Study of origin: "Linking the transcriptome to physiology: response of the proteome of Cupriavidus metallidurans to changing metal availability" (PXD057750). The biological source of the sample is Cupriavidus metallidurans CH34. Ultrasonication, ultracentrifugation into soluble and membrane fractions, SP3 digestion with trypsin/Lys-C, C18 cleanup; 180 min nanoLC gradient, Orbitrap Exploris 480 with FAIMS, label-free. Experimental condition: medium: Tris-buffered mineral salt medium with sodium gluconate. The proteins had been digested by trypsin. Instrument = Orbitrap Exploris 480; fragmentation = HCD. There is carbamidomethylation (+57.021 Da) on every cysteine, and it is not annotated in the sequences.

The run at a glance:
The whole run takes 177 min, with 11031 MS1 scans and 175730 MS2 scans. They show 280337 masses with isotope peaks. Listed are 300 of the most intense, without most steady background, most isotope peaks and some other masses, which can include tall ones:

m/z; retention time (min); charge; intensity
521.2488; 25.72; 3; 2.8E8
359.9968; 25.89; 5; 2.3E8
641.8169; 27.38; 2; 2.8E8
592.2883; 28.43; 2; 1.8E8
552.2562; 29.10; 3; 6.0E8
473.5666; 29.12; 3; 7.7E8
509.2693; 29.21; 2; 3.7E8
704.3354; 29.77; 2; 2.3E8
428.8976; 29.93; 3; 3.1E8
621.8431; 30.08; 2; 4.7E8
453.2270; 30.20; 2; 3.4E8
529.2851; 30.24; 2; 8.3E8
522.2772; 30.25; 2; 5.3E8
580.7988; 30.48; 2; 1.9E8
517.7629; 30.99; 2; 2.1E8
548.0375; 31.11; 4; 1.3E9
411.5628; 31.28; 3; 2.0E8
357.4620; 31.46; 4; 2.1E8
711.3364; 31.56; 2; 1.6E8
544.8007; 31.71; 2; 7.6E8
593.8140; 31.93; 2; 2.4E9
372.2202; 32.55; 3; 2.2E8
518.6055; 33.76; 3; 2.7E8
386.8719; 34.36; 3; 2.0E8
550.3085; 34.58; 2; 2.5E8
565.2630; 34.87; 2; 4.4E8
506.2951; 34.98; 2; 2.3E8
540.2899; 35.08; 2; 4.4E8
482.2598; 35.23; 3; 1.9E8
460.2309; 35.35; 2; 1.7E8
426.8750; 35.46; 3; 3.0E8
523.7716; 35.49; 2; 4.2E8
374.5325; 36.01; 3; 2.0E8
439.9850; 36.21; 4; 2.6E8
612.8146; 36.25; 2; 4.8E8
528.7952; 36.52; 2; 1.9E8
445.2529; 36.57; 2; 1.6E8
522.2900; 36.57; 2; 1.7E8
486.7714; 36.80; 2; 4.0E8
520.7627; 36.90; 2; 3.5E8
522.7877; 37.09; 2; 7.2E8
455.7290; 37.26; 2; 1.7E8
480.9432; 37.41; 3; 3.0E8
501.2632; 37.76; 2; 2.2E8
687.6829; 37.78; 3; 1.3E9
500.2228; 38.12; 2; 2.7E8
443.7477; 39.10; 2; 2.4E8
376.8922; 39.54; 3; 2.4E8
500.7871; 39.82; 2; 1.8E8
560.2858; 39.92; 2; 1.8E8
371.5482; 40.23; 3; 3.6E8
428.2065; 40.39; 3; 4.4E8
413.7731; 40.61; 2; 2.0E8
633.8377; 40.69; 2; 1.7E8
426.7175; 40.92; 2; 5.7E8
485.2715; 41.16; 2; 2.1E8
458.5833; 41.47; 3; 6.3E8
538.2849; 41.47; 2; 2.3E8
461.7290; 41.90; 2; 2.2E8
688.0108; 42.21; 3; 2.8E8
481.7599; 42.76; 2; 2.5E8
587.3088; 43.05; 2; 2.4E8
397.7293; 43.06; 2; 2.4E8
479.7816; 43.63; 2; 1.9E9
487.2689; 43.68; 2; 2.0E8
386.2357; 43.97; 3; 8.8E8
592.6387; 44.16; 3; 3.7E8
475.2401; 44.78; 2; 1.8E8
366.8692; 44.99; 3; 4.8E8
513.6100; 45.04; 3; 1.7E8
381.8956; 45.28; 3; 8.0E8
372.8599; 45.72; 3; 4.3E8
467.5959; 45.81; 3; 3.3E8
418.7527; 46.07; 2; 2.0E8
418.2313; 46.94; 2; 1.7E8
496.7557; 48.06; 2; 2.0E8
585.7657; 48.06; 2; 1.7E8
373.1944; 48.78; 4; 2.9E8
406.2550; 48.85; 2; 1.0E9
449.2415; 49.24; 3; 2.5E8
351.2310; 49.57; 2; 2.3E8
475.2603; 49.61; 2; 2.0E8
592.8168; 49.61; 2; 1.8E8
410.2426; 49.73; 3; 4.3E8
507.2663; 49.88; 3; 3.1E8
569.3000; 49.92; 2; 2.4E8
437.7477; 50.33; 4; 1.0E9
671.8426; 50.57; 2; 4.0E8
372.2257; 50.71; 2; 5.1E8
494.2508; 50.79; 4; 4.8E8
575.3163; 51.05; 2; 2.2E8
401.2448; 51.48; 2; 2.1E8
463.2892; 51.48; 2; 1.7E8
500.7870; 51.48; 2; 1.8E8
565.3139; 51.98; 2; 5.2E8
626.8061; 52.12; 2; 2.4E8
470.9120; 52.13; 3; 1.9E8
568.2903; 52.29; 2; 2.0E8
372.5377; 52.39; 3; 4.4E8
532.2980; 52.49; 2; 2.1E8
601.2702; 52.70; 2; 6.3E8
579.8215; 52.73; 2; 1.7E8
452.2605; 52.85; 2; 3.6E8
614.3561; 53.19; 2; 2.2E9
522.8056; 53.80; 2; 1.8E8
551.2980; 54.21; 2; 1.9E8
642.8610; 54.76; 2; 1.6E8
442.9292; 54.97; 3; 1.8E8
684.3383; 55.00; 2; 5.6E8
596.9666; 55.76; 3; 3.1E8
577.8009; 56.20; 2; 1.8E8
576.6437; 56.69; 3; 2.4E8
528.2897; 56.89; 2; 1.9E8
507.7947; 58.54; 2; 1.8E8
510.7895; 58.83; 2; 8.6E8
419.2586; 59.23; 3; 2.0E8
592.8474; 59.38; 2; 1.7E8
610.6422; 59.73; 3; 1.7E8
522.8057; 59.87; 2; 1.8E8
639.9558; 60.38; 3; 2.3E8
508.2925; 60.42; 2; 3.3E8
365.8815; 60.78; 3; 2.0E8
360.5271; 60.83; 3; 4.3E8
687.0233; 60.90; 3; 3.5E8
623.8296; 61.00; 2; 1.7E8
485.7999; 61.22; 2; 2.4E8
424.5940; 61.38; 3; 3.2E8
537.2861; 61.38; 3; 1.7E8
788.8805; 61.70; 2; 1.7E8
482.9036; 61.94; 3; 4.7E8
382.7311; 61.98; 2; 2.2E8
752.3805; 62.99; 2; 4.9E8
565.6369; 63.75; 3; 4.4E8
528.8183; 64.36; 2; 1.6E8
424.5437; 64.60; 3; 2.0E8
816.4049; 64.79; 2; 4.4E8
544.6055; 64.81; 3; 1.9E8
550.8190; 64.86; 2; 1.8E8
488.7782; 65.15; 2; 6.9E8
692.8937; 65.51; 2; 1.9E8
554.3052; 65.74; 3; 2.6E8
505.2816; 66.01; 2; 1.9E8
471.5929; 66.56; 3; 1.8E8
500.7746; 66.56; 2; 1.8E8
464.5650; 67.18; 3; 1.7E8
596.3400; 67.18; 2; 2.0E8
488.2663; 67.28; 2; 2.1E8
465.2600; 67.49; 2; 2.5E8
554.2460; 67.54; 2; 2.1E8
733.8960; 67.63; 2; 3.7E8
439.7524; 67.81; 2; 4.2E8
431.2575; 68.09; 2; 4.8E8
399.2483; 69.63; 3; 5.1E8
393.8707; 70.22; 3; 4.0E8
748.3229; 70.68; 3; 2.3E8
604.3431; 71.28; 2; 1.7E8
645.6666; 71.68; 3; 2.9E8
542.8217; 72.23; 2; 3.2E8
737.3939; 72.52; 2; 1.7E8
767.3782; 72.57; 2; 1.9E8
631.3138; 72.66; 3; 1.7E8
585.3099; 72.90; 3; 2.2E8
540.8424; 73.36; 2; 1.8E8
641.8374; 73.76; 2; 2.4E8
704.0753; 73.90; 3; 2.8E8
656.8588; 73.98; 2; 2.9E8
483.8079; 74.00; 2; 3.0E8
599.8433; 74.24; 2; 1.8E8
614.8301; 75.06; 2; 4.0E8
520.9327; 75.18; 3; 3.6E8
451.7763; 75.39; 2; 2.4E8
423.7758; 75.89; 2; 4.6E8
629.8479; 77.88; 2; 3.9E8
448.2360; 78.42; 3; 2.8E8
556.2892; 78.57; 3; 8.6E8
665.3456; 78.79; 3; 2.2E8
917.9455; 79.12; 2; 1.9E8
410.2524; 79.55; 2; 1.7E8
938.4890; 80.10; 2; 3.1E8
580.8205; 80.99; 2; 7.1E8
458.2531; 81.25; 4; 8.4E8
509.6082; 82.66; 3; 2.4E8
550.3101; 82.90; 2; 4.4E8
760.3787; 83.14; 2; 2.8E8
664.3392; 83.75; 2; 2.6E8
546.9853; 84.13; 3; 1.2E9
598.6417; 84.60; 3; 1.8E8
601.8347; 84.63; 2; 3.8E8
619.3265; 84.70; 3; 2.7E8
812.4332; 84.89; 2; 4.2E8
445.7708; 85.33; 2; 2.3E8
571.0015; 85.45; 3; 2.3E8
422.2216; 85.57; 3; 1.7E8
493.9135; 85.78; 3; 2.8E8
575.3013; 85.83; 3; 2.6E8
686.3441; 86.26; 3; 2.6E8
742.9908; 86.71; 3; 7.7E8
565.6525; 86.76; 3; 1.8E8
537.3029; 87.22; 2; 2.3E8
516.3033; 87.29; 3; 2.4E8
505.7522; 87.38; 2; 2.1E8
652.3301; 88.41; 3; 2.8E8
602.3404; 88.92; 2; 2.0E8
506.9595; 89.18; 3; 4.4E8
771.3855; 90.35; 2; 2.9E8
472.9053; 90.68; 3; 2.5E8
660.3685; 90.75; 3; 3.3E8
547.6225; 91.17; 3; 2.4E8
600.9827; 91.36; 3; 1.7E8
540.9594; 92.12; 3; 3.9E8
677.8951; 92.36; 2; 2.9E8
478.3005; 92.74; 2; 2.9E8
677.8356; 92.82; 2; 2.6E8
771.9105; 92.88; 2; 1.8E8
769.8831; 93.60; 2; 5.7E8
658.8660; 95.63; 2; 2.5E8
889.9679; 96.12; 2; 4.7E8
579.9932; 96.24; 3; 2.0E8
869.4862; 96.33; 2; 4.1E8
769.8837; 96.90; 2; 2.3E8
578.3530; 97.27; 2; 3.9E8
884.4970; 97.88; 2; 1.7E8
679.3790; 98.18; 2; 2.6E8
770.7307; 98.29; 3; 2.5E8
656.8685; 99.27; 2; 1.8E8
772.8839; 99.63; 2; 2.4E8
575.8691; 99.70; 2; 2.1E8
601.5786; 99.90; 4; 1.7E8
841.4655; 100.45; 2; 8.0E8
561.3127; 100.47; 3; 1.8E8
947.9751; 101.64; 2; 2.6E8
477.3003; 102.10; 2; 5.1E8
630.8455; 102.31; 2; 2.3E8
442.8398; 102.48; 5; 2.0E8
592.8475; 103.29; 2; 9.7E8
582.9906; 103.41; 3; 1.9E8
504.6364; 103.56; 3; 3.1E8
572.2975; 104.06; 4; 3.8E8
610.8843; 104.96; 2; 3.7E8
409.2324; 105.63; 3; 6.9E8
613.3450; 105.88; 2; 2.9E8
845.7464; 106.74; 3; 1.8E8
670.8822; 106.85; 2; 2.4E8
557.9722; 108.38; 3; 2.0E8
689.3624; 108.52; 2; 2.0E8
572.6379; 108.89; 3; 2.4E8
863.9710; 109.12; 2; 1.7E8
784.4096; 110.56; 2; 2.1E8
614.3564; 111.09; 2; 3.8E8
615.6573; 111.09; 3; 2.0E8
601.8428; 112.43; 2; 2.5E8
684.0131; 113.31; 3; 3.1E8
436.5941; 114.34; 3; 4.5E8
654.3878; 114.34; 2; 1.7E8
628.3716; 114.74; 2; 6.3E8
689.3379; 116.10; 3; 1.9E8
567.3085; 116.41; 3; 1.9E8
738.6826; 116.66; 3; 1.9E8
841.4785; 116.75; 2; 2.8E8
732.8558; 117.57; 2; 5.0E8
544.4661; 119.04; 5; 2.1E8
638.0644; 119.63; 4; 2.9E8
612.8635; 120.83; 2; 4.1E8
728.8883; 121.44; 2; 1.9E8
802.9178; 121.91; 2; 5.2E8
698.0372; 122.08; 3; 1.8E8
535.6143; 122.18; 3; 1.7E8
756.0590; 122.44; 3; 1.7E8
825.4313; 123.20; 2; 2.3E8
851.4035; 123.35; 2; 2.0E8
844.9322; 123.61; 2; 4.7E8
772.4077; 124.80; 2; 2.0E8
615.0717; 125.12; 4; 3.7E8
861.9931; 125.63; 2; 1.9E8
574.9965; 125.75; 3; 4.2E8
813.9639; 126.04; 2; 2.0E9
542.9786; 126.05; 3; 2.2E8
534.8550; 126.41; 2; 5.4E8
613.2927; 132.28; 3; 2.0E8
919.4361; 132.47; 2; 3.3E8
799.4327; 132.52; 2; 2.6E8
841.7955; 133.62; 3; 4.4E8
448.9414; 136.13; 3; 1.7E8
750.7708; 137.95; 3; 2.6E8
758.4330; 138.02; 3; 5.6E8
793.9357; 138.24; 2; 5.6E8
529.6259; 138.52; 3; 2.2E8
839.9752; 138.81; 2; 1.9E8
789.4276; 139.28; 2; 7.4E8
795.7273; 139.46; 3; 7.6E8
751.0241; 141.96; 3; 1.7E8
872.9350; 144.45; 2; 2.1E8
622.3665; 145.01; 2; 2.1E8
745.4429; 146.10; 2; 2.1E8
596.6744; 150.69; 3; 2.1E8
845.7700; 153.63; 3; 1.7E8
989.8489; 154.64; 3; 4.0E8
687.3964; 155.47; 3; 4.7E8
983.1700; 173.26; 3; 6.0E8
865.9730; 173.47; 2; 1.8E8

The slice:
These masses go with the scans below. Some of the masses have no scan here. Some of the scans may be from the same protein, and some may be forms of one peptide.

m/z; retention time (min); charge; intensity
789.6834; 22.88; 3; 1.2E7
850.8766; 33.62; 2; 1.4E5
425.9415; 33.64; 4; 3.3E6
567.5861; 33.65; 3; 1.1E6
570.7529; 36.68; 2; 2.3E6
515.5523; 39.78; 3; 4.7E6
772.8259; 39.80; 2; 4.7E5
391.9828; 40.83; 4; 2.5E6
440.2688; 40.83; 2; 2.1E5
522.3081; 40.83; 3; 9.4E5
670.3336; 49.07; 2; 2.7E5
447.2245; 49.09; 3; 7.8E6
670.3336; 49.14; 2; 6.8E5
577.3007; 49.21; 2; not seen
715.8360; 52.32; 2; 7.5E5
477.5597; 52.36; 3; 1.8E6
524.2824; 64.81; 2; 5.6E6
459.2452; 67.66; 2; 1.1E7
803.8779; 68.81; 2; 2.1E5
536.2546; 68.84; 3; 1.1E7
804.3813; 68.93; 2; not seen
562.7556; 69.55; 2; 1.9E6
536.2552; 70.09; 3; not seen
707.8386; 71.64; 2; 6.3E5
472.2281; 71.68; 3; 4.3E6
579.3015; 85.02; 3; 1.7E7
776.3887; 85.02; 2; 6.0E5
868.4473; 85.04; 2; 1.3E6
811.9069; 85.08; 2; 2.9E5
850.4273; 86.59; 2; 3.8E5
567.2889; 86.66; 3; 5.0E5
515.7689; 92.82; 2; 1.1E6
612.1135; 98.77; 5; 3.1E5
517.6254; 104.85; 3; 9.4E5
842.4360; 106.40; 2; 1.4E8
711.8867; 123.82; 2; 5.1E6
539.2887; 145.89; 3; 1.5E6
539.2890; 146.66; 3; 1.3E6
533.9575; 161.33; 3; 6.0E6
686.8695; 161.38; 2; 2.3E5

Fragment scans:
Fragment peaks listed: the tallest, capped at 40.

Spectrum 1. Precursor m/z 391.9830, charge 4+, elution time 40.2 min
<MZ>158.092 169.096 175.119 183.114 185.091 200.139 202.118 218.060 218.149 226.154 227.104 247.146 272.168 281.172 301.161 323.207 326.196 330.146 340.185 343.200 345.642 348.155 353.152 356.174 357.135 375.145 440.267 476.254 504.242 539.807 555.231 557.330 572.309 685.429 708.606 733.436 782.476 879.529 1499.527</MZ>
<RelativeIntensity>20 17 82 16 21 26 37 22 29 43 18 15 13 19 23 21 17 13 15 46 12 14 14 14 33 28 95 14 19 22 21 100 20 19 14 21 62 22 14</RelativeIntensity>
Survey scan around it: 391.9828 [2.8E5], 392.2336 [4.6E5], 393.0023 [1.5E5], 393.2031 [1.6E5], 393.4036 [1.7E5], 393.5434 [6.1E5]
Assigned peaks: 557.330 = y(5), 440.267 = y(8)^2, 782.476 = y(7), 218.149 = y(2), 200.139 = y(2)-H2O, 879.529 = y(8), 323.207 = PPK internal, 572.309 = b(5)-NH3, 685.429 = y(6), 326.196 = y(9)^3, 340.185 = PEL internal, 348.155 = PSY internal, 330.146 = PSY-H2O internal
Peptide candidates:
- LKPSYPPPKPELAK	0.90

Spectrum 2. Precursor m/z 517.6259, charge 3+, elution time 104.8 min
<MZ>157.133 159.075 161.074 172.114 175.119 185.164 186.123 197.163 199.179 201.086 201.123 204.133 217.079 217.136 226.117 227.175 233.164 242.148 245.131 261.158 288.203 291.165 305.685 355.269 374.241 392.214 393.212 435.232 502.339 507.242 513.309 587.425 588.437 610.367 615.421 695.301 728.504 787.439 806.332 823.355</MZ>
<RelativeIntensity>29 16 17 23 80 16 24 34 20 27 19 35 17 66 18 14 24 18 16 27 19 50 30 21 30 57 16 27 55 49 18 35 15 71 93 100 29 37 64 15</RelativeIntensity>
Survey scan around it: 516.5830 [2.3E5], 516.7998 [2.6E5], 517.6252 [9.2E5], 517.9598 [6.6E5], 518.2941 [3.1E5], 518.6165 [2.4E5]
Assigned peaks: 695.301 = y(7), 615.421 = b(5), 806.332 = y(8)-NH3, 392.214 = y(4), 502.339 = b(4), 291.165 = y(3), 507.242 = y(5), 587.425 = a(5), 204.133 = y(2), 374.241 = LLF internal, 728.504 = b(6), 261.158 = LF internal, 233.164 = LF-CO internal, 186.123 = y(2)-H2O, 355.269 = b(3), 199.179 = LL-CO internal, 242.148 = LQ internal, 217.079 = DT internal, 823.355 = y(8), 227.175 = LL internal
Peptide candidates:
- KLLFILQGMDTSGK	0.99

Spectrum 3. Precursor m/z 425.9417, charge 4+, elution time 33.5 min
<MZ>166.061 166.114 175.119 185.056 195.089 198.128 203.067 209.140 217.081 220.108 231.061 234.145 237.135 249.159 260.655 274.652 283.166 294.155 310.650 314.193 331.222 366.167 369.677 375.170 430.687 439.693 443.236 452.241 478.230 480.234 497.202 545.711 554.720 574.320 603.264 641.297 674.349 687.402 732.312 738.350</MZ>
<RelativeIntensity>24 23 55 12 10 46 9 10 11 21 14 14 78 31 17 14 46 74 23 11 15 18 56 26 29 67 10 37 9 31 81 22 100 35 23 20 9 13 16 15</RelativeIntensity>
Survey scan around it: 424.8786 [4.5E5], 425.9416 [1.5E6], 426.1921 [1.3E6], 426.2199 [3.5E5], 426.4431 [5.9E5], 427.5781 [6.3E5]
Assigned peaks: 554.720 = y(8)^2, 497.202 = y(7)^2, 237.135 = b(2), 294.155 = b(3), 439.693 = y(6)^2, 175.119 = y(1), 452.241 = a(4), 480.234 = b(4), 430.687 = y(6)-H2O^2, 375.170 = y(5)^2, 166.114 = y(2)^2, 603.264 = y(4)-NH3, 310.650 = y(4)^2, 545.711 = y(8)-H2O^2, 366.167 = y(5)-H2O^2, 732.312 = y(5)-NH3, 331.222 = y(2), 231.061 = DD internal, 314.193 = y(2)-NH3, 443.236 = y(3)-NH3, 209.140 = a(2), 195.089 = HG internal, 203.067 = DD-CO internal
Peptide candidates:
- VHGWIDDEECERR	0.99

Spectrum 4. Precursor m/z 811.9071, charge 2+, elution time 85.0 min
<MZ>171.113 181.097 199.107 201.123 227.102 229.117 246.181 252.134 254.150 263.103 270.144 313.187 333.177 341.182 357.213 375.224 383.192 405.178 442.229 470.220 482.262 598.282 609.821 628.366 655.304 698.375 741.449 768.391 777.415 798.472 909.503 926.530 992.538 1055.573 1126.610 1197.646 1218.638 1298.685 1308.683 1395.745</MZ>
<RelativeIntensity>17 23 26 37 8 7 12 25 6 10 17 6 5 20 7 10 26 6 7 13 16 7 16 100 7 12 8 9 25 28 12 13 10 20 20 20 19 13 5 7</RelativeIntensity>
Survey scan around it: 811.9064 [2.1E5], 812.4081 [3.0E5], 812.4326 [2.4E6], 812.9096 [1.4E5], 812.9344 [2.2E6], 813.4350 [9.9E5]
Assigned peaks: 777.415 = y(7), 1218.638 = y(11), 609.821 = y(11)^2, 992.538 = y(9), 405.178 = b(4), 333.177 = y(3)
Peptide candidates:
- AAFDPESKPFSLGEK	0.80

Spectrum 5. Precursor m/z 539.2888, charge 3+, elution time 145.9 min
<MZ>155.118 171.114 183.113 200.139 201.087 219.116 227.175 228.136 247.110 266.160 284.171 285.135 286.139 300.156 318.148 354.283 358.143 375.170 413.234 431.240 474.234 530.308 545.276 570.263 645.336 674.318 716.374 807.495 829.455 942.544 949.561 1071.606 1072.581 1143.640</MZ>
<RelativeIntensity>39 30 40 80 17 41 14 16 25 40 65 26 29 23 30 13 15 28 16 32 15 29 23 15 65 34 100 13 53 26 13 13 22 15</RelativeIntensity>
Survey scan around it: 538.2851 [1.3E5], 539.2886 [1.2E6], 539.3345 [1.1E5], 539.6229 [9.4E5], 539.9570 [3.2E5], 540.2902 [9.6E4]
Assigned peaks: 716.374 = y(6), 200.139 = a(2), 645.336 = y(5), 284.171 = y(2), 829.455 = y(7), 219.116 = M(+15.99)V-CO internal, 266.160 = y(2)-H2O, 674.318 = b(6), 431.240 = y(3), 171.114 = VA internal, 318.148 = M(+15.99)VA internal, 530.308 = y(4), 286.139 = ADV internal, 375.170 = b(3), 285.135 = FH internal, 942.544 = y(8), 247.110 = M(+15.99)V internal, 545.276 = b(5), 300.156 = VAE internal, 201.087 = AE internal, 228.136 = b(2), 358.143 = b(3)-NH3, 474.234 = b(4), 227.175 = IL internal
Peptide candidates:
- NLM(+15.99)VAEILADVFHK	0.99

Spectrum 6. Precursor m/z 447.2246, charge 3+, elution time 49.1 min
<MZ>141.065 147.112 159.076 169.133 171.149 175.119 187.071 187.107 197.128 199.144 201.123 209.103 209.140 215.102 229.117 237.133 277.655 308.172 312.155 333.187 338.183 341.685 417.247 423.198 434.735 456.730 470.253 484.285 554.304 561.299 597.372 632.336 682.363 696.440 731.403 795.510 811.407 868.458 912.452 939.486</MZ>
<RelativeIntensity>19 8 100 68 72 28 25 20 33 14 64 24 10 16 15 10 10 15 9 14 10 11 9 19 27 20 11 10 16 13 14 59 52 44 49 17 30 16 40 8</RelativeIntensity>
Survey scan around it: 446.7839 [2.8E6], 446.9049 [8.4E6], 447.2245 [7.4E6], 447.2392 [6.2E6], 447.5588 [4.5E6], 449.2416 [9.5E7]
Assigned peaks: 159.076 = a(2), 632.336 = y(6), 731.403 = y(7), 175.119 = y(1), 434.735 = y(8)^2, 187.071 = b(2), 423.198 = DVAH internal, 868.458 = y(8), 308.172 = VAH internal, 333.187 = y(3), 561.299 = y(5), 470.253 = y(9)^2
Peptide candidates:
- DADVAHVADLSAR	0.99
Further peaks fit a co-eluting peptide: VVDLTEGAHIER (3+, m/z 446.91): 199.144 = b(2), 417.247 = y(3), 554.304 = y(4), 682.363 = y(6), 811.407 = y(7), 912.452 = y(8)

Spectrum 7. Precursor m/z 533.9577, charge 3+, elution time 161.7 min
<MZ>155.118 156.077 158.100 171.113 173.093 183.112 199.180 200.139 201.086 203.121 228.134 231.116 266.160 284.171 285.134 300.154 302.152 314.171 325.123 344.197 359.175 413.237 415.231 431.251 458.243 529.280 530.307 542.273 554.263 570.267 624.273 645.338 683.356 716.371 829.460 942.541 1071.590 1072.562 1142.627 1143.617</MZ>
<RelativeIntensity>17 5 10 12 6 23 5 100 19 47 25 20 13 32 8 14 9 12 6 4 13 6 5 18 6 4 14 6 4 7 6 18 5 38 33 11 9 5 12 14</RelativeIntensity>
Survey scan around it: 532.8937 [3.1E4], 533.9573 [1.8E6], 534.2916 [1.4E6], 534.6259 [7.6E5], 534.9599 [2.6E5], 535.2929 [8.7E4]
Compared with scan 5, this peptide measures about 15.99 Da lighter. Shared peaks include scan 5's b(2), y(2), y(4), y(5), y(6), y(7) and y(8). Moved by the same mass: scan 5's b(3) to 359.175, b(4) to 458.243, b(5) to 529.280.
Assigned peaks: 200.139 = a(2), 203.121 = MV-CO internal, 716.371 = y(6), 829.460 = y(7), 284.171 = y(2), 228.134 = b(2), 231.116 = MV internal, 201.086 = AE internal, 645.338 = y(5), 530.307 = y(4), 300.154 = VAE internal, 359.175 = b(3), 266.160 = y(2)-H2O, 1142.627 = y(10), 314.171 = y(5)-H2O^2, 171.113 = VA internal, 942.541 = y(8), 302.152 = MVA internal, 1071.590 = y(9), 285.134 = FH internal, 413.237 = VAEI internal, 173.093 = AE-CO internal, 458.243 = b(4), 415.231 = y(7)^2, 529.280 = b(5)
Peptide candidates:
- NLMVAEILADVFHK	0.99

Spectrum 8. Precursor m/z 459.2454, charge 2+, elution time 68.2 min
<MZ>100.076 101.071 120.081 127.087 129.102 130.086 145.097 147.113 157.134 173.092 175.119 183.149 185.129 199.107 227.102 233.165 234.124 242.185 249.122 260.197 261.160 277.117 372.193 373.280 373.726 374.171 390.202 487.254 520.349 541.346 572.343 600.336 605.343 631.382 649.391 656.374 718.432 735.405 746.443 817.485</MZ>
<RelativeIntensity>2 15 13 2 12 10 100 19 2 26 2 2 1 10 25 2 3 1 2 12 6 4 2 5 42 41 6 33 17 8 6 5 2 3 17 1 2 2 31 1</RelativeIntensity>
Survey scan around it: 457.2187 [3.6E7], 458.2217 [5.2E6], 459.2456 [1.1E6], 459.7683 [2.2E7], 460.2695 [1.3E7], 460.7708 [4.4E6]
Assigned peaks: 120.081 = immonium F, 541.346 = y(5), 234.124 = a(2), 175.119 = y(1), 656.374 = y(6)
Peptide candidates:
- NFDPLGVR	0.90
Further peaks fit a co-eluting peptide: TAPEFLIK (2+, m/z 459.77): 147.113 = y(1), 173.092 = b(2), 260.197 = y(2), 373.280 = y(3), 520.349 = y(4), 649.391 = y(5), 746.443 = y(6), 817.485 = y(7)

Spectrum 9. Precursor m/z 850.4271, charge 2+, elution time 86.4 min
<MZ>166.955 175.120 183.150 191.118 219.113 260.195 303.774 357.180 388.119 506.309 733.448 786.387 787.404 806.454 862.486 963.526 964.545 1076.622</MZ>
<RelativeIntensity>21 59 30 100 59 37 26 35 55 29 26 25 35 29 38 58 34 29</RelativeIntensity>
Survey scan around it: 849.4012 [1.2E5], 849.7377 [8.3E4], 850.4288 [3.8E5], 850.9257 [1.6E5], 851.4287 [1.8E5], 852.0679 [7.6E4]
Assigned peaks: 191.118 = a(2), 219.113 = b(2), 963.526 = y(9), 862.486 = y(8), 260.195 = y(2), 1076.622 = y(10), 733.448 = y(7)
Peptide candidates:
- AFEEM(+15.99)LTETGTTIIK	0.90

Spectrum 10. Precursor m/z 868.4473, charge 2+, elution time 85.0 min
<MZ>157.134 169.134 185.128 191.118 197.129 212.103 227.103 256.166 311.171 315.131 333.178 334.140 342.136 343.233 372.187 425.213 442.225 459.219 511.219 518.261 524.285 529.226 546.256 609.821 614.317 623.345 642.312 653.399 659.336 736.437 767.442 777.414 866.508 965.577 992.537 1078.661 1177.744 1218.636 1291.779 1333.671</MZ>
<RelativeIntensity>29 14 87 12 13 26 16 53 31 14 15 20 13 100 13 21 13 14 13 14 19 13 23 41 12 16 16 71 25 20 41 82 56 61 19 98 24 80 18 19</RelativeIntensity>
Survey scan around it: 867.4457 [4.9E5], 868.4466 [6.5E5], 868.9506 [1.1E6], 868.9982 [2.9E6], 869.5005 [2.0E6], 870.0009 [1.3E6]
Assigned peaks: 185.128 = b(2), 777.414 = y(7), 1218.636 = y(11), 256.166 = b(3), 609.821 = y(11)^2, 157.134 = a(2), 334.140 = AFD internal, 1333.671 = y(12), 992.537 = y(9), 333.178 = y(3), 518.261 = b(5)
Peptide candidates:
- LAAFDPESKPFSLGEK	0.90
Further peaks fit a co-eluting peptide: ISSGTNVLVVNPNVPVK (2+, m/z 869.00): 343.233 = y(3), 653.399 = y(6), 659.336 = b(7), 767.442 = y(7), 866.508 = y(8), 965.577 = y(9), 1078.661 = y(10), 1291.779 = y(12)

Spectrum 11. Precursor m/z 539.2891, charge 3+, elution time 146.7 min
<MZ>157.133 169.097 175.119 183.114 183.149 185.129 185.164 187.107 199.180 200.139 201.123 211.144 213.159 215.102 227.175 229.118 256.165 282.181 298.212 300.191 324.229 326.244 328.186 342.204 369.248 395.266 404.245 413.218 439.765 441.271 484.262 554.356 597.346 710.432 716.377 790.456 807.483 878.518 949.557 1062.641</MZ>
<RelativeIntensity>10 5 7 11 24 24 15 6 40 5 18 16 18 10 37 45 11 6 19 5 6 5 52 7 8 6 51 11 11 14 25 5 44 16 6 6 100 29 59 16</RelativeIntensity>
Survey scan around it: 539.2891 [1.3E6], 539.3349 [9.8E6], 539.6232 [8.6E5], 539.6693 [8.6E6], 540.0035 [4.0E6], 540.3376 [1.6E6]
Assigned peaks: 716.377 = y(6), 200.139 = a(2)
Peptide candidates:
- NLM(+15.99)VAEILADVFHK	0.60
Further peaks fit a co-eluting peptide: LDVLLIAAPILAHTR (3+, m/z 539.33): 175.119 = y(1), 229.118 = b(2), 328.186 = b(3), 441.271 = b(4), 484.262 = y(4), 554.356 = b(5), 597.346 = y(5), 710.432 = y(6), 807.483 = y(7), 878.518 = y(8), 949.557 = y(9), 1062.641 = y(10)

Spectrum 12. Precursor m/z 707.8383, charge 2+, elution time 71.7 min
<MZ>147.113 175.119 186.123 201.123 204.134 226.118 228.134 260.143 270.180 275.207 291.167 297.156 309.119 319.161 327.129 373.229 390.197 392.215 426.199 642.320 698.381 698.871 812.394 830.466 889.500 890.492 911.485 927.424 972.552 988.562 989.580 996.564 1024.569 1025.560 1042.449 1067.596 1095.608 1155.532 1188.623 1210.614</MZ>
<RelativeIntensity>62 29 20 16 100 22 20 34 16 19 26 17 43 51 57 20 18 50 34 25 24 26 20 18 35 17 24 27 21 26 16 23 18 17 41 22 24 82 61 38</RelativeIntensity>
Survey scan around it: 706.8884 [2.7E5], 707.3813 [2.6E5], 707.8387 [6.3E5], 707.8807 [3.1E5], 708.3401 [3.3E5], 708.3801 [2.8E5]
Assigned peaks: 204.134 = y(2), 1155.532 = y(10), 147.113 = y(1), 392.215 = y(4), 1042.449 = y(9), 260.143 = b(2), 927.424 = y(8), 291.167 = y(3), 642.320 = y(11)^2, 373.229 = b(3), 186.123 = y(2)-H2O, 812.394 = y(7)
Peptide candidates:
- MKLDDFCITSGK	0.99

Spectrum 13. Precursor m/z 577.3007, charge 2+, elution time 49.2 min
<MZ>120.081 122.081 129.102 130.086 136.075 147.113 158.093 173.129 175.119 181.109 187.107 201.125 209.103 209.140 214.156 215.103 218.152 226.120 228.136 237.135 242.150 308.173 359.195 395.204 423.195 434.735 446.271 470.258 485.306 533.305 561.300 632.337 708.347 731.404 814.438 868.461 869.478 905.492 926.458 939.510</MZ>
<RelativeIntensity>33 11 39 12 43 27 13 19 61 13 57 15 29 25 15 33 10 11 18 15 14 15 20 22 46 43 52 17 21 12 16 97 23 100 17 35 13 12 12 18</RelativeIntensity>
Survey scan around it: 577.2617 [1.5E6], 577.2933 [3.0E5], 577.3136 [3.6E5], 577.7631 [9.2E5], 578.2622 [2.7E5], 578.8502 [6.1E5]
Relative to scan 6, this peptide measures about 186.07 Da lighter. The peaks in common include that scan's y(1), y(5), y(6), y(7), y(8), y(8)^2 and y(9)^2.
Assigned peaks: 731.404 = y(7), 632.337 = y(6), 175.119 = y(1), 187.107 = a(2), 446.271 = y(4), 423.195 = b(4), 434.735 = y(8)^2, 868.461 = y(8), 215.103 = b(2), 209.103 = AH internal, 209.140 = HV-CO internal, 395.204 = a(4), 173.129 = LS-CO internal, 939.510 = y(9), 470.258 = y(9)^2, 561.300 = y(5), 201.125 = LS internal, 308.173 = VAH internal, 237.135 = HV internal, 181.109 = AH-CO internal, 158.093 = y(1)-NH3
Peptide candidates:
- DVAHVADLSAR	0.99

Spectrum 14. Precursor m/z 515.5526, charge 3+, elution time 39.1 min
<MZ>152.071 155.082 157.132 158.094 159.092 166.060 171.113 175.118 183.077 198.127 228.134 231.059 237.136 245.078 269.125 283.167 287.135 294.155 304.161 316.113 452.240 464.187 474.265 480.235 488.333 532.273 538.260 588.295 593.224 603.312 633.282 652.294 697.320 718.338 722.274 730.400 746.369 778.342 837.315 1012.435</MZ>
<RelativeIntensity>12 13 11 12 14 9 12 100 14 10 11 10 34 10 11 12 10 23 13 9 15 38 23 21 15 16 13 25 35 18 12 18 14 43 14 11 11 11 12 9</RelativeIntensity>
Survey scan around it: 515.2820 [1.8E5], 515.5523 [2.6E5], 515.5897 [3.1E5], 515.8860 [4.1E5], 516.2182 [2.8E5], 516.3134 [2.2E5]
Against scan 3, this peptide measures about 156.10 Da lighter. Recurring here: scan 3's b(2), b(3), b(4) and y(1).
Assigned peaks: 175.118 = y(1), 464.187 = y(3), 237.136 = b(2), 294.155 = b(3), 480.235 = b(4), 452.240 = a(4), 722.274 = y(5), 159.092 = immonium W, 304.161 = y(2), 158.094 = y(1)-NH3, 245.078 = DE internal, 231.059 = DD internal, 287.135 = y(2)-NH3
Peptide candidates:
- VHGWIDDEECER	0.99

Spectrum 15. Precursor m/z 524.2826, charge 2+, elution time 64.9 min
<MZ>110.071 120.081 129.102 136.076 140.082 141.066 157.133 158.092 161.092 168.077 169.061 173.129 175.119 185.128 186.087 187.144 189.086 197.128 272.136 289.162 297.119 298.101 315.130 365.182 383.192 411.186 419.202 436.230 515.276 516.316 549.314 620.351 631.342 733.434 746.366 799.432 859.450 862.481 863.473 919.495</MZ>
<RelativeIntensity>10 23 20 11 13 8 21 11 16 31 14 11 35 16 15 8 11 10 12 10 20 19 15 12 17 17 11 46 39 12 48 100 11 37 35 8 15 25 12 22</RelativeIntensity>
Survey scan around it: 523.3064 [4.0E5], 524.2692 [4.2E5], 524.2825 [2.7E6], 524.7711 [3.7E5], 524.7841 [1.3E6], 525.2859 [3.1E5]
Assigned peaks: 620.351 = y(5), 549.314 = y(4), 436.230 = y(3), 515.276 = precursor-H2O^2, 733.434 = y(6), 175.119 = y(1), 168.077 = b(2)-H2O, 862.481 = y(7), 120.081 = immonium F, 919.495 = y(8), 157.133 = IA-CO internal, 297.119 = b(3)-H2O, 298.101 = b(3)-NH3, 411.186 = b(4)-NH3, 185.128 = IA internal, 186.087 = b(2), 315.130 = b(3), 169.061 = b(2)-NH3, 272.136 = y(2)-NH3, 419.202 = y(3)-NH3, 158.092 = a(2), 289.162 = y(2)
Peptide candidates:
- QGEIAIFNR	0.99

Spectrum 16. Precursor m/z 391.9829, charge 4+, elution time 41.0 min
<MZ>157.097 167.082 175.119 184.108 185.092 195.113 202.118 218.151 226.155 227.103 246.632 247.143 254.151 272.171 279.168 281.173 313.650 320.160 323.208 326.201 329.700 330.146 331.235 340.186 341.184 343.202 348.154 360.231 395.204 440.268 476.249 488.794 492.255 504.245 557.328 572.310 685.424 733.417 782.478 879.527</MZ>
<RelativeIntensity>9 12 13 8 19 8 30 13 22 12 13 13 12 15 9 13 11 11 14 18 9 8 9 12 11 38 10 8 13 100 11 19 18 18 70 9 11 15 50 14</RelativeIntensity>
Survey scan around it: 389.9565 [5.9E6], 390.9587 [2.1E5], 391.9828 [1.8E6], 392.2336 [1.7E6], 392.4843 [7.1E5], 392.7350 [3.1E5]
Same precursor as scan 1. Shared peaks include that scan's y(2), y(5), y(6), y(7), y(8), y(8)^2 and y(9)^3.
Assigned peaks: 440.268 = y(8)^2, 557.328 = y(5), 782.478 = y(7), 226.155 = KP internal, 185.092 = PS internal, 488.794 = y(9)^2, 326.201 = y(9)^3, 879.527 = y(8), 323.208 = PPK internal, 218.151 = y(2), 227.103 = PE internal, 340.186 = PEL internal, 167.082 = PS-H2O internal, 476.249 = KPSY internal, 685.424 = y(6), 348.154 = PSY internal, 572.310 = b(5)-NH3, 157.097 = PS-CO internal, 331.235 = y(3), 279.168 = y(5)^2, 195.113 = PP internal, 330.146 = PSY-H2O internal
Peptide candidates:
- LKPSYPPPKPELAK	0.99

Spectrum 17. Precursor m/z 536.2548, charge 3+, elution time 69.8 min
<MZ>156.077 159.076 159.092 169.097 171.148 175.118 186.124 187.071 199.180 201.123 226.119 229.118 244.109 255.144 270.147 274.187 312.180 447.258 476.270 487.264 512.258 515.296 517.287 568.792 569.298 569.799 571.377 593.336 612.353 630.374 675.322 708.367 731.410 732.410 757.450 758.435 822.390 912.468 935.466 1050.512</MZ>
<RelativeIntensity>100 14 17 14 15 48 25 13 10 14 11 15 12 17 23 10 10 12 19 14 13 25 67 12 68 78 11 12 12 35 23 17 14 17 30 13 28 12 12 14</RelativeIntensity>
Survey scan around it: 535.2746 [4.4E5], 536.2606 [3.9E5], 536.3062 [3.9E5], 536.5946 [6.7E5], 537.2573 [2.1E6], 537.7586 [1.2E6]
Assigned peaks: 175.118 = y(1), 822.390 = y(6), 675.322 = y(5), 229.118 = b(2), 1050.512 = y(8), 201.123 = a(2), 512.258 = y(4), 935.466 = y(7), 312.180 = y(2)
Peptide candidates:
- LDAEQDIFYAEHR	0.99

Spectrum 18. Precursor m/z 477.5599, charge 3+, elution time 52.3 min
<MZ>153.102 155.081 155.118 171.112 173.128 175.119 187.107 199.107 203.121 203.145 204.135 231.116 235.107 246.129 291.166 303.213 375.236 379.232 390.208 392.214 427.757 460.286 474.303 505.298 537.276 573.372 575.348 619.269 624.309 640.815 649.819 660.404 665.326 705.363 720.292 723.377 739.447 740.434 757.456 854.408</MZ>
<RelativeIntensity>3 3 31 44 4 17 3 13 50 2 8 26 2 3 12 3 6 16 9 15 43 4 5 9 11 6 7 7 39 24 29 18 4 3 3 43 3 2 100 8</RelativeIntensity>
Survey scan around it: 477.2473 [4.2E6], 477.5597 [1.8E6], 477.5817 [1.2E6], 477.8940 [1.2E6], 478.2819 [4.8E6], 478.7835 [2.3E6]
Against scan 12, the neutral mass is about 16.00 Da heavier. Shared peaks include that scan's y(2), y(3) and y(4).
Assigned peaks: 392.214 = y(4), 291.166 = y(3), 505.298 = y(5), 204.135 = y(2), 619.269 = b(5), 665.326 = y(6), 187.107 = y(2)-NH3
Peptide candidates:
- M(+15.99)KLDDFCITSGK	0.90
Further peaks fit a co-eluting peptide: VMVSFGTGR (2+, m/z 477.25): 175.119 = y(1), 231.116 = b(2), 390.208 = y(4), 537.276 = y(5), 624.309 = y(6), 723.377 = y(7)

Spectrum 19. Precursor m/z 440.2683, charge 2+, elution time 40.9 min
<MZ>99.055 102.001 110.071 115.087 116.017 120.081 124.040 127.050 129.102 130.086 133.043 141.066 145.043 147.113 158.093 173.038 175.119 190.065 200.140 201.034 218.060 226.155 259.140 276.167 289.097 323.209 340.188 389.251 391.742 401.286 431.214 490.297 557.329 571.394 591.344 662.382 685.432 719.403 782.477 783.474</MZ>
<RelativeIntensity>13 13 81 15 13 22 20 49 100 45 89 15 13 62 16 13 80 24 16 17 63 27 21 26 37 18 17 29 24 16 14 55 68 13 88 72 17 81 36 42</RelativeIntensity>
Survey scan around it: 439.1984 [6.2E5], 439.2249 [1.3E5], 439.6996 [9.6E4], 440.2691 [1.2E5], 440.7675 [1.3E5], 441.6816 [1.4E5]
Assigned peaks: 129.102 = y(1)-H2O, 662.382 = b(6), 557.329 = y(5), 147.113 = y(1), 130.086 = y(1)-NH3, 782.477 = y(7), 391.742 = y(7)^2, 323.209 = b(3), 340.188 = PEL internal, 200.140 = y(2)-H2O
Peptide candidates:
- PPKPELAK	0.99

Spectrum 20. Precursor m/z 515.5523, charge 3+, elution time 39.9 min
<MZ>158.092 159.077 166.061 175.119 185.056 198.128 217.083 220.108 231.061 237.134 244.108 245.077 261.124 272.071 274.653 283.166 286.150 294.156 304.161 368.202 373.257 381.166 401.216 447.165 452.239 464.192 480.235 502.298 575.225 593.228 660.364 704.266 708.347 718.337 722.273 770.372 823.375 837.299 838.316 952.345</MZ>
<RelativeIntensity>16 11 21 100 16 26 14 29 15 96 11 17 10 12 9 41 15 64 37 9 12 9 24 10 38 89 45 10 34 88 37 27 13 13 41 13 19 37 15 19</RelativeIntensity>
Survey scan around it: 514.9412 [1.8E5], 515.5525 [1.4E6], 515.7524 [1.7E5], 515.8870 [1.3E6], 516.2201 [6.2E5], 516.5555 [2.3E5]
The same precursor as scan 14. Shared peaks include that scan's b(2), b(3), b(4), y(1), y(2), y(3) and y(5).
Assigned peaks: 175.119 = y(1), 237.134 = b(2), 464.192 = y(3), 593.228 = y(4), 294.156 = b(3), 480.235 = b(4), 722.273 = y(5), 452.239 = a(4), 837.299 = y(6), 304.161 = y(2), 575.225 = y(4)-H2O, 704.266 = y(5)-H2O, 823.375 = b(7), 245.077 = DE internal, 158.092 = y(1)-NH3, 286.150 = y(2)-H2O, 231.061 = DD internal, 217.083 = DE-CO internal, 708.347 = b(6), 244.108 = GW internal, 447.165 = y(3)-NH3, 381.166 = HGW internal
Peptide candidates:
- VHGWIDDEECER	0.99

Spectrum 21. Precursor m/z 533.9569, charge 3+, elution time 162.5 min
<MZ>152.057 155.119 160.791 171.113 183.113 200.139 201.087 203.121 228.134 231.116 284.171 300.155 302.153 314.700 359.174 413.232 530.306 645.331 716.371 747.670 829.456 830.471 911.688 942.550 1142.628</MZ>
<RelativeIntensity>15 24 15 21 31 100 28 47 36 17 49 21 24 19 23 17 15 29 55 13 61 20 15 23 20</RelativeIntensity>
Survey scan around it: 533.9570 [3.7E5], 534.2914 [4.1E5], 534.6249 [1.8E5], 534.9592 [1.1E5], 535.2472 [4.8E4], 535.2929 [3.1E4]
Same precursor as scan 7. Recurring here: scan 7's b(2), b(3), y(2), y(4), y(5), y(6), y(7) and y(10).
Assigned peaks: 200.139 = a(2), 829.456 = y(7), 716.371 = y(6), 284.171 = y(2), 203.121 = MV-CO internal, 228.134 = b(2), 645.331 = y(5), 201.087 = AE internal, 302.153 = MVA internal, 359.174 = b(3), 300.155 = VAE internal, 171.113 = VA internal, 1142.628 = y(10), 413.232 = y(3)-H2O, 231.116 = MV internal, 530.306 = y(4)
Peptide candidates:
- NLMVAEILADVFHK	0.99

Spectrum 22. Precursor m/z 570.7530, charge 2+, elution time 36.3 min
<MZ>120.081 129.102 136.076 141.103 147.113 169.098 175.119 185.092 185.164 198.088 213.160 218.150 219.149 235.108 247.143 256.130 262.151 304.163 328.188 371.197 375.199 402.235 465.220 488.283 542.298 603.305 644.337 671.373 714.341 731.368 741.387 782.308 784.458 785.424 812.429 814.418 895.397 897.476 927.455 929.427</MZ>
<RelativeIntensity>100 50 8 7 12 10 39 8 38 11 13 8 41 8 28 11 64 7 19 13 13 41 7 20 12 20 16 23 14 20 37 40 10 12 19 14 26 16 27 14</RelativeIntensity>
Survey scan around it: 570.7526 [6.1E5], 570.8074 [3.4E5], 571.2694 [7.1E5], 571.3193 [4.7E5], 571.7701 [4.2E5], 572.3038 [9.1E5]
Assigned peaks: 120.081 = immonium F, 175.119 = y(1), 488.283 = y(4), 603.305 = y(5), 731.368 = y(6), 929.427 = y(8)-CH4SO, 714.341 = y(6)-NH3, 375.199 = y(3), 235.108 = a(2), 304.163 = y(2)
Peptide candidates:
- FDM(+15.99)QDLAER	0.99

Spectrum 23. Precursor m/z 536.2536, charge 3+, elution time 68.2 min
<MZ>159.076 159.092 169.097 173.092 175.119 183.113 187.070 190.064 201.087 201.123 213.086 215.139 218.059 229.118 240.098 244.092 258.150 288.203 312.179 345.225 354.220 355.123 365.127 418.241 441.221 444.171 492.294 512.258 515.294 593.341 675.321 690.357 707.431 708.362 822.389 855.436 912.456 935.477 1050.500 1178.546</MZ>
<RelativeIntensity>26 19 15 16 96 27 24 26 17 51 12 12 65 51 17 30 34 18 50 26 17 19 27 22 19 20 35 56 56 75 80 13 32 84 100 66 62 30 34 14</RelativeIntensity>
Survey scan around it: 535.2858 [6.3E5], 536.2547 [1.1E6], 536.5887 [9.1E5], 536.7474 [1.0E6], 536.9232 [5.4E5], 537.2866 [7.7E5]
The same precursor as scan 17, but 2 min earlier. Recurring here: scan 17's b(2), y(1), y(2), y(4), y(5), y(6), y(7) and y(8).
Assigned peaks: 822.389 = y(6), 175.119 = y(1), 675.321 = y(5), 512.258 = y(4), 229.118 = b(2), 201.123 = a(2), 312.179 = y(2), 1050.500 = y(8), 935.477 = y(7), 444.171 = DAEQ internal, 441.221 = y(3)
Peptide candidates:
- LDAEQDIFYAEHR	0.99

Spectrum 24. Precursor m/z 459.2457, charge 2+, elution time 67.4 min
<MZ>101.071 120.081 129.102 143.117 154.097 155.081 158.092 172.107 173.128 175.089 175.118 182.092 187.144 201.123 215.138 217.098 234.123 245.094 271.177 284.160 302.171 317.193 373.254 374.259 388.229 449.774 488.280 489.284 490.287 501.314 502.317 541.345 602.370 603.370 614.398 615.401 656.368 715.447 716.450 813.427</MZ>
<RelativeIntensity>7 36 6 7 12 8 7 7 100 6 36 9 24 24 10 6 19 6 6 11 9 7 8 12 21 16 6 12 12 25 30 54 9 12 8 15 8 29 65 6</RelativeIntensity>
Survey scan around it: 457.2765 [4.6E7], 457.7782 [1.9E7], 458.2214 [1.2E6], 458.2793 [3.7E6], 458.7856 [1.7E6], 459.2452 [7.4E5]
Same precursor as scan 8. Recurring here: that scan's y(1), y(5) and y(6).
Assigned peaks: 541.345 = y(5), 175.118 = y(1), 120.081 = immonium F, 234.123 = a(2), 656.368 = y(6), 158.092 = y(1)-NH3, 271.177 = y(5)^2, 245.094 = b(2)-NH3
Peptide candidates:
- NFDPLGVR	0.90

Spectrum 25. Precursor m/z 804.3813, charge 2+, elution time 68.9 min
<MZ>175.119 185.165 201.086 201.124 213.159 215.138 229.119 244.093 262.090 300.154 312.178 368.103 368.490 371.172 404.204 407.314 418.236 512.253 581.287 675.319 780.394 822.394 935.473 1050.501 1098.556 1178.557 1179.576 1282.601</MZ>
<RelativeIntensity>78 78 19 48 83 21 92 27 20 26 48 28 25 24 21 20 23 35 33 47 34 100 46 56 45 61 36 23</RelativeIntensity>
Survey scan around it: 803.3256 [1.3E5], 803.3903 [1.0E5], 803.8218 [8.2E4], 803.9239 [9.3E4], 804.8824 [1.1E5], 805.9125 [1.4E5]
Assigned peaks: 822.394 = y(6), 229.119 = b(2), 175.119 = y(1), 1178.557 = y(9), 1050.501 = y(8), 201.124 = a(2), 312.178 = y(2), 675.319 = y(5), 935.473 = y(7), 512.253 = y(4), 244.093 = QD internal, 300.154 = b(3), 201.086 = AE internal
Peptide candidates:
- LDAEQDIFYAEHR isolated at M+1	0.99

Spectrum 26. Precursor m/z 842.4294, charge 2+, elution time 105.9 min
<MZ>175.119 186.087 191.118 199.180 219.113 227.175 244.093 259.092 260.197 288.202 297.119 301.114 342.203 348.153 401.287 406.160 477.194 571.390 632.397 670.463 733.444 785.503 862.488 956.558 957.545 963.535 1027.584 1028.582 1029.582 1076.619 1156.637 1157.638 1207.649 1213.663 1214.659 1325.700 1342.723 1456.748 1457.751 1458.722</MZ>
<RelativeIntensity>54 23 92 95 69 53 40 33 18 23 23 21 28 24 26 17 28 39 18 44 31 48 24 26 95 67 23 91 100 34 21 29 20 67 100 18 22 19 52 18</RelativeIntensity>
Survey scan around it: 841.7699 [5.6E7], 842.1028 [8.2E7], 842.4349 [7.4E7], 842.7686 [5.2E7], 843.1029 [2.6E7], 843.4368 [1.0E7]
Against scan 9, the neutral mass is about 16.00 Da lighter. Shared peaks include that scan's b(2), y(2), y(7), y(8), y(9) and y(10).
Assigned peaks: 191.118 = a(2), 219.113 = b(2), 963.535 = y(9), 1076.619 = y(10), 733.444 = y(7), 477.194 = b(4), 862.488 = y(8), 348.153 = b(3), 1207.649 = y(11), 260.197 = y(2), 632.397 = y(6), 406.160 = FEE internal
Peptide candidates:
- AFEEMLTETGTTIIK	0.99
Further peaks fit a co-eluting peptide: LLDQGQAGDNVGLLLR (2+, m/z 841.46): 175.119 = y(1), 227.175 = b(2), 288.202 = y(2), 342.203 = b(3), 401.287 = y(3), 571.390 = y(5), 670.463 = y(6), 956.558 = y(9), 1027.584 = y(10)

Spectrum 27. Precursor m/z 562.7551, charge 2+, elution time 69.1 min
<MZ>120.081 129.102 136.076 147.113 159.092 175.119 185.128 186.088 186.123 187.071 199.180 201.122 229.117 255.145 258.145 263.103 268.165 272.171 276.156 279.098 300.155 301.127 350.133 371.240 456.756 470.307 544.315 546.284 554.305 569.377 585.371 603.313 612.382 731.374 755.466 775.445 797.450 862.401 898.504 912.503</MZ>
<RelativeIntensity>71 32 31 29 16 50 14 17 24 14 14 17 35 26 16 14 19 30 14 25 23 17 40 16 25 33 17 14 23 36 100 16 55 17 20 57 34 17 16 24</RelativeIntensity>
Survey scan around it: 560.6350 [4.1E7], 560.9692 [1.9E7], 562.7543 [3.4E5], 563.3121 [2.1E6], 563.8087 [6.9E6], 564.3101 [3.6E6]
Against scan 22, the neutral mass is about 16.00 Da lighter. Recurring here: scan 22's y(1), y(5) and y(6).
Assigned peaks: 120.081 = immonium F, 175.119 = y(1), 862.401 = y(7), 731.374 = y(6), 603.313 = y(5), 263.103 = b(2)
Peptide candidates:
- FDMQDLAER	0.99

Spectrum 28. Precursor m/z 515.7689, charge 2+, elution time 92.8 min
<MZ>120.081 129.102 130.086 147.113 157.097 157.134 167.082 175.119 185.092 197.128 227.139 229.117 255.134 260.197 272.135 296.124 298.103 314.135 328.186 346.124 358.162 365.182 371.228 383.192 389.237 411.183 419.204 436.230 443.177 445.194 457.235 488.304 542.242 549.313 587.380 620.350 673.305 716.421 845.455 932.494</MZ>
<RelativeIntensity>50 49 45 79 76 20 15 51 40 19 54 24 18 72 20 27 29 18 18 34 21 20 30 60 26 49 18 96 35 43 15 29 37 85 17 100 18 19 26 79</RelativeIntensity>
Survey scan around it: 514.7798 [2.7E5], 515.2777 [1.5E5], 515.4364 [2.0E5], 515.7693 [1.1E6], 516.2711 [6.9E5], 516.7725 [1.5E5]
Relative to scan 15, the neutral mass is about 17.03 Da lighter. The peaks in common include that scan's y(1), y(3), y(4) and y(5). Shifted by that mass: that scan's b(3) to 298.103.
Assigned peaks: 620.350 = y(5), 436.230 = y(3), 549.313 = y(4), 383.192 = a(4), 175.119 = y(1), 120.081 = immonium F, 411.183 = b(4), 298.103 = b(3), 845.455 = y(7)-NH3, 272.135 = y(2)-NH3, 419.204 = y(3)-NH3
Peptide candidates:
- (-17.03)-QGEIAIFNR	0.99

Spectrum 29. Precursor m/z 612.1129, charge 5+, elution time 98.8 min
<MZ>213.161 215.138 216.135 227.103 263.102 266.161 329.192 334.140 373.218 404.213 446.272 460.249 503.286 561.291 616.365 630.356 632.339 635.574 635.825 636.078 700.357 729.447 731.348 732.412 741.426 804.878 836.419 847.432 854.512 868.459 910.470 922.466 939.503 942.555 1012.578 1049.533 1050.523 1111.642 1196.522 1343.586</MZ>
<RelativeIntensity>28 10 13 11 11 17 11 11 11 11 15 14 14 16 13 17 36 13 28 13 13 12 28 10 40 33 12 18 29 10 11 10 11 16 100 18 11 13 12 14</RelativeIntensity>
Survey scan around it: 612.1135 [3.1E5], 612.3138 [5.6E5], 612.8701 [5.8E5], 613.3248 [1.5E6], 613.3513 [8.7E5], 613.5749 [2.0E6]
Relative to scan 6, this peptide measures about 1716.88 Da heavier. The peaks in common include that scan's y(5), y(6) and y(8).
Assigned peaks: 632.339 = y(6), 1049.533 = y(20)^2, 561.291 = y(5), 446.272 = y(4), 1050.523 = b(20)-H2O^2, 939.503 = y(9), 922.466 = y(9)-NH3, 868.459 = y(8)
Peptide candidates:
- LAAFDPESKPFSLGEKDADVAHVADLSAR	0.60

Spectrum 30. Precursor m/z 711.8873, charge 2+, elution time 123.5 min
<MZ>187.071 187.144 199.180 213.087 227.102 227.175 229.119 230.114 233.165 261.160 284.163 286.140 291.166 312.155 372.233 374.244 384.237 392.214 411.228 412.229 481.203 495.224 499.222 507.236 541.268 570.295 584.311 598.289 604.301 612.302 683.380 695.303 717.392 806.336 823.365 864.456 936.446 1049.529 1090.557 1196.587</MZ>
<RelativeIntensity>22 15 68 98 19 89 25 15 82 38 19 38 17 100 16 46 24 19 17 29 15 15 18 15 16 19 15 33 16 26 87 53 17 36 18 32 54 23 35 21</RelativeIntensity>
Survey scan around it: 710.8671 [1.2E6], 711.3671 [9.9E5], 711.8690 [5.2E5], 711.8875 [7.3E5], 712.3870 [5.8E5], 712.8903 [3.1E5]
Compared with scan 2, the neutral mass is about 128.10 Da lighter. The peaks in common include scan 2's y(3), y(4), y(5), y(7) and y(8). Moved by the same mass: that scan's b(3) to 227.175 (b(2) here), b(4) to 374.244 (b(3) here).
Assigned peaks: 227.175 = b(2), 199.180 = a(2), 936.446 = y(9), 695.303 = y(7), 374.244 = b(3), 806.336 = y(8)-NH3, 1049.529 = y(10), 1196.587 = y(11), 392.214 = y(4), 823.365 = y(8), 291.166 = y(3), 507.236 = y(5)
Peptide candidates:
- LLFILQGMDTSGK	0.99

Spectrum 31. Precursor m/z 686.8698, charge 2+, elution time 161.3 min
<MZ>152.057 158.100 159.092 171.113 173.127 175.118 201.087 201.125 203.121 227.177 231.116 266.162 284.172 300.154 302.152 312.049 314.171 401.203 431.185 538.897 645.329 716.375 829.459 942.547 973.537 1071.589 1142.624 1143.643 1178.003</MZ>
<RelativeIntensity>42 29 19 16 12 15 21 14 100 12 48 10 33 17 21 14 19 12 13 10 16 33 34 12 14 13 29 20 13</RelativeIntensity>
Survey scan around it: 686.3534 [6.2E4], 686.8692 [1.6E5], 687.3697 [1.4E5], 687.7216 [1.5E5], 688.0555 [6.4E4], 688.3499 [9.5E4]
Against scan 21, the neutral mass is about 227.12 Da lighter. The peaks in common include scan 21's y(2), y(5), y(6), y(7) and y(10).
Assigned peaks: 203.121 = a(2), 231.116 = b(2), 829.459 = y(7), 284.172 = y(2), 716.375 = y(6), 1142.624 = y(10), 201.087 = AE internal, 302.152 = b(3), 314.171 = AEI internal, 300.154 = VAE internal, 171.113 = VA internal, 645.329 = y(5), 1071.589 = y(9), 942.547 = y(8), 227.177 = IL internal, 266.162 = y(2)-H2O
Peptide candidates:
- MVAEILADVFHK	0.99

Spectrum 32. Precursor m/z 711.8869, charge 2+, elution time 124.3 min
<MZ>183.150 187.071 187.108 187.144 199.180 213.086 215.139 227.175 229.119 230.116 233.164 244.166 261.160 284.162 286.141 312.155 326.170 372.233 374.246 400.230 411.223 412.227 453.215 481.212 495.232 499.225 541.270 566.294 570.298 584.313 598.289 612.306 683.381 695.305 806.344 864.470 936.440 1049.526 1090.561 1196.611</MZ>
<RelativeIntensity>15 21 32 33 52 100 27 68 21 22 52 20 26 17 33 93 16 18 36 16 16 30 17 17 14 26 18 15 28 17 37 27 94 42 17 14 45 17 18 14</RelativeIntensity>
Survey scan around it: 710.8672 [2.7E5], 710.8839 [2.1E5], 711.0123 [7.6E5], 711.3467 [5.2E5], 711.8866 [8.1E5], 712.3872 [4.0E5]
The same precursor as scan 30. Shared peaks include that scan's b(2), b(3), y(7), y(9), y(10) and y(11).
Assigned peaks: 227.175 = b(2), 199.180 = a(2), 936.440 = y(9), 695.305 = y(7), 374.246 = b(3), 187.108 = y(2)-NH3, 1049.526 = y(10), 806.344 = y(8)-NH3, 1196.611 = y(11)
Peptide candidates:
- LLFILQGMDTSGK	0.90

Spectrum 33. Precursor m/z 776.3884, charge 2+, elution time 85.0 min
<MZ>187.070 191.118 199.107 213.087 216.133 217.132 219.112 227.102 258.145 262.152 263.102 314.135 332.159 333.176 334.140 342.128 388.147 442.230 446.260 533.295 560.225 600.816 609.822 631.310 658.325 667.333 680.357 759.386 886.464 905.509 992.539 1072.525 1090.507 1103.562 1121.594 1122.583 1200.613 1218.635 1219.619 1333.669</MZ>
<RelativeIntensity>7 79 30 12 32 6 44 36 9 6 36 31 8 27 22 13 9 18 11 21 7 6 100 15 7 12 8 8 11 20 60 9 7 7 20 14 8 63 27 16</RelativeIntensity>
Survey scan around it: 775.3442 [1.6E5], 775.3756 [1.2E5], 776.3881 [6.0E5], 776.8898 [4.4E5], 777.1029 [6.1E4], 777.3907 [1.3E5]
Compared with scan 10, the neutral mass is about 184.12 Da lighter. The two peak together, so the shorter may have broken off the longer in the ion source. The peaks in common include scan 10's y(3), y(9), y(11), y(11)^2 and y(12). Moved by the same mass: scan 10's b(5) to 334.140 (b(3) here).
Assigned peaks: 609.822 = y(11)^2, 191.118 = a(2), 1218.635 = y(11), 992.539 = y(9), 219.112 = b(2), 227.102 = PE internal, 263.102 = FD internal, 216.133 = SK internal, 314.135 = PES internal, 199.107 = PE-CO internal, 333.176 = y(3), 334.140 = b(3), 533.295 = y(5), 1121.594 = y(10), 905.509 = y(8), 442.230 = PESK internal, 1333.669 = y(12), 631.310 = PFSLGE internal, 342.128 = DPE internal, 667.333 = y(12)^2, 213.087 = DP internal, 446.260 = y(4), 258.145 = y(2)-H2O, 332.159 = PFS internal, 1200.613 = y(11)-H2O, 680.357 = y(6), 658.325 = y(12)-H2O^2, 187.070 = GE internal, 1103.562 = y(10)-H2O, 600.816 = y(11)-H2O^2
Peptide candidates:
- AFDPESKPFSLGEK	0.99

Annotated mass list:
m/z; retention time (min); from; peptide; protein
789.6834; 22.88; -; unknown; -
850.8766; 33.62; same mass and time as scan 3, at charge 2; VHGWIDDEECERR; Polyphosphate kinase-2-related domain-containing protein (Q1LS38)
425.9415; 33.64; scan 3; VHGWIDDEECERR; Polyphosphate kinase-2-related domain-containing protein (Q1LS38)
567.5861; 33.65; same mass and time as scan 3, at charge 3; VHGWIDDEECERR; Polyphosphate kinase-2-related domain-containing protein (Q1LS38)
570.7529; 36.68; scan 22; FDM(+15.99)QDLAER; Polyphosphate kinase-2-related domain-containing protein (Q1LS38)
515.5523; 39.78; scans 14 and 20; VHGWIDDEECER; Polyphosphate kinase-2-related domain-containing protein (Q1LS38)
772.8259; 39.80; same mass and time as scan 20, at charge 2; VHGWIDDEECER; Polyphosphate kinase-2-related domain-containing protein (Q1LS38)
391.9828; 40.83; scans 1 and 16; LKPSYPPPKPELAK; Polyphosphate kinase-2-related domain-containing protein (Q1LS38)
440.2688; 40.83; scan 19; PPKPELAK; Polyphosphate kinase-2-related domain-containing protein (Q1LS38)
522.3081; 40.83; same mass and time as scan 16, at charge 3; LKPSYPPPKPELAK; Polyphosphate kinase-2-related domain-containing protein (Q1LS38)
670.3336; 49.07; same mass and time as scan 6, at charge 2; DADVAHVADLSAR; Polyphosphate kinase-2-related domain-containing protein (Q1LS38)
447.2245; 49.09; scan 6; DADVAHVADLSAR; Polyphosphate kinase-2-related domain-containing protein (Q1LS38)
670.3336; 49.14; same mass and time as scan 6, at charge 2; DADVAHVADLSAR; Polyphosphate kinase-2-related domain-containing protein (Q1LS38)
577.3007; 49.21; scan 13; DVAHVADLSAR; Polyphosphate kinase-2-related domain-containing protein (Q1LS38)
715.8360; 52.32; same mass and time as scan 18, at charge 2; M(+15.99)KLDDFCITSGK; Polyphosphate kinase-2-related domain-containing protein (Q1LS38)
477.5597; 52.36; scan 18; M(+15.99)KLDDFCITSGK; Polyphosphate kinase-2-related domain-containing protein (Q1LS38)
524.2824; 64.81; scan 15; QGEIAIFNR; Polyphosphate kinase-2-related domain-containing protein (Q1LS38)
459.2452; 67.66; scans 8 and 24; NFDPLGVR; Polyphosphate kinase-2-related domain-containing protein (Q1LS38)
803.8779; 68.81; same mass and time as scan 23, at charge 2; LDAEQDIFYAEHR; Polyphosphate kinase-2-related domain-containing protein (Q1LS38)
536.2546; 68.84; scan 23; LDAEQDIFYAEHR; Polyphosphate kinase-2-related domain-containing protein (Q1LS38)
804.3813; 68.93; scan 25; LDAEQDIFYAEHR isolated at M+1; Polyphosphate kinase-2-related domain-containing protein (Q1LS38)
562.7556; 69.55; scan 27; FDMQDLAER; Polyphosphate kinase-2-related domain-containing protein (Q1LS38)
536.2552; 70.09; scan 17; LDAEQDIFYAEHR; Polyphosphate kinase-2-related domain-containing protein (Q1LS38)
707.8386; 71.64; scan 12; MKLDDFCITSGK; Polyphosphate kinase-2-related domain-containing protein (Q1LS38)
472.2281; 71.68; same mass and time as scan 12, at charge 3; MKLDDFCITSGK; Polyphosphate kinase-2-related domain-containing protein (Q1LS38)
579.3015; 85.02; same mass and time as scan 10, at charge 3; LAAFDPESKPFSLGEK; Polyphosphate kinase-2-related domain-containing protein (Q1LS38)
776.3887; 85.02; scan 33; AFDPESKPFSLGEK; Polyphosphate kinase-2-related domain-containing protein (Q1LS38)
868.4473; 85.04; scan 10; LAAFDPESKPFSLGEK; Polyphosphate kinase-2-related domain-containing protein (Q1LS38)
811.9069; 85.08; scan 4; AAFDPESKPFSLGEK (uncertain); Polyphosphate kinase-2-related domain-containing protein (Q1LS38), if the peptide is right
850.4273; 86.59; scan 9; AFEEM(+15.99)LTETGTTIIK; Polyphosphate kinase-2-related domain-containing protein (Q1LS38)
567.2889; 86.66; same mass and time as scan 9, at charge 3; AFEEM(+15.99)LTETGTTIIK; Polyphosphate kinase-2-related domain-containing protein (Q1LS38)
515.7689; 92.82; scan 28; (-17.03)-QGEIAIFNR; Polyphosphate kinase-2-related domain-containing protein (Q1LS38)
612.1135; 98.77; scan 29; LAAFDPESKPFSLGEKDADVAHVADLSAR (uncertain); Polyphosphate kinase-2-related domain-containing protein (Q1LS38), if the peptide is right
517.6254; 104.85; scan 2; KLLFILQGMDTSGK; Polyphosphate kinase-2-related domain-containing protein (Q1LS38)
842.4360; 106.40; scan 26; AFEEMLTETGTTIIK; Polyphosphate kinase-2-related domain-containing protein (Q1LS38)
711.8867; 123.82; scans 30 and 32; LLFILQGMDTSGK; Polyphosphate kinase-2-related domain-containing protein (Q1LS38)
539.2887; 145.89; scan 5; NLM(+15.99)VAEILADVFHK; Polyphosphate kinase-2-related domain-containing protein (Q1LS38)
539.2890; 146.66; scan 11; NLM(+15.99)VAEILADVFHK (uncertain); Polyphosphate kinase-2-related domain-containing protein (Q1LS38), if the peptide is right
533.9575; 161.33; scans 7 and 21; NLMVAEILADVFHK; Polyphosphate kinase-2-related domain-containing protein (Q1LS38)
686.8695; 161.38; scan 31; MVAEILADVFHK; Polyphosphate kinase-2-related domain-containing protein (Q1LS38)

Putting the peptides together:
- Scans 1, 2, 3, 5, 6, 7, 8, 9, 10, 12, 13, 14, 15, 16, 17, 18, 19, 20, 21, 22, 23, 24, 25, 26, 27, 28, 30, 31, 32 and 33: 18 peptides of Polyphosphate kinase-2-related domain-containing protein (Rmet_0152, Q1LS38). These scans cover residues 1-12, 16-57, 59-72, 82-89, 116-124, 135-147, 153-167, 194-202 and 238-265 of its 269 residues. Scans 4, 11 and 29 may belong here too.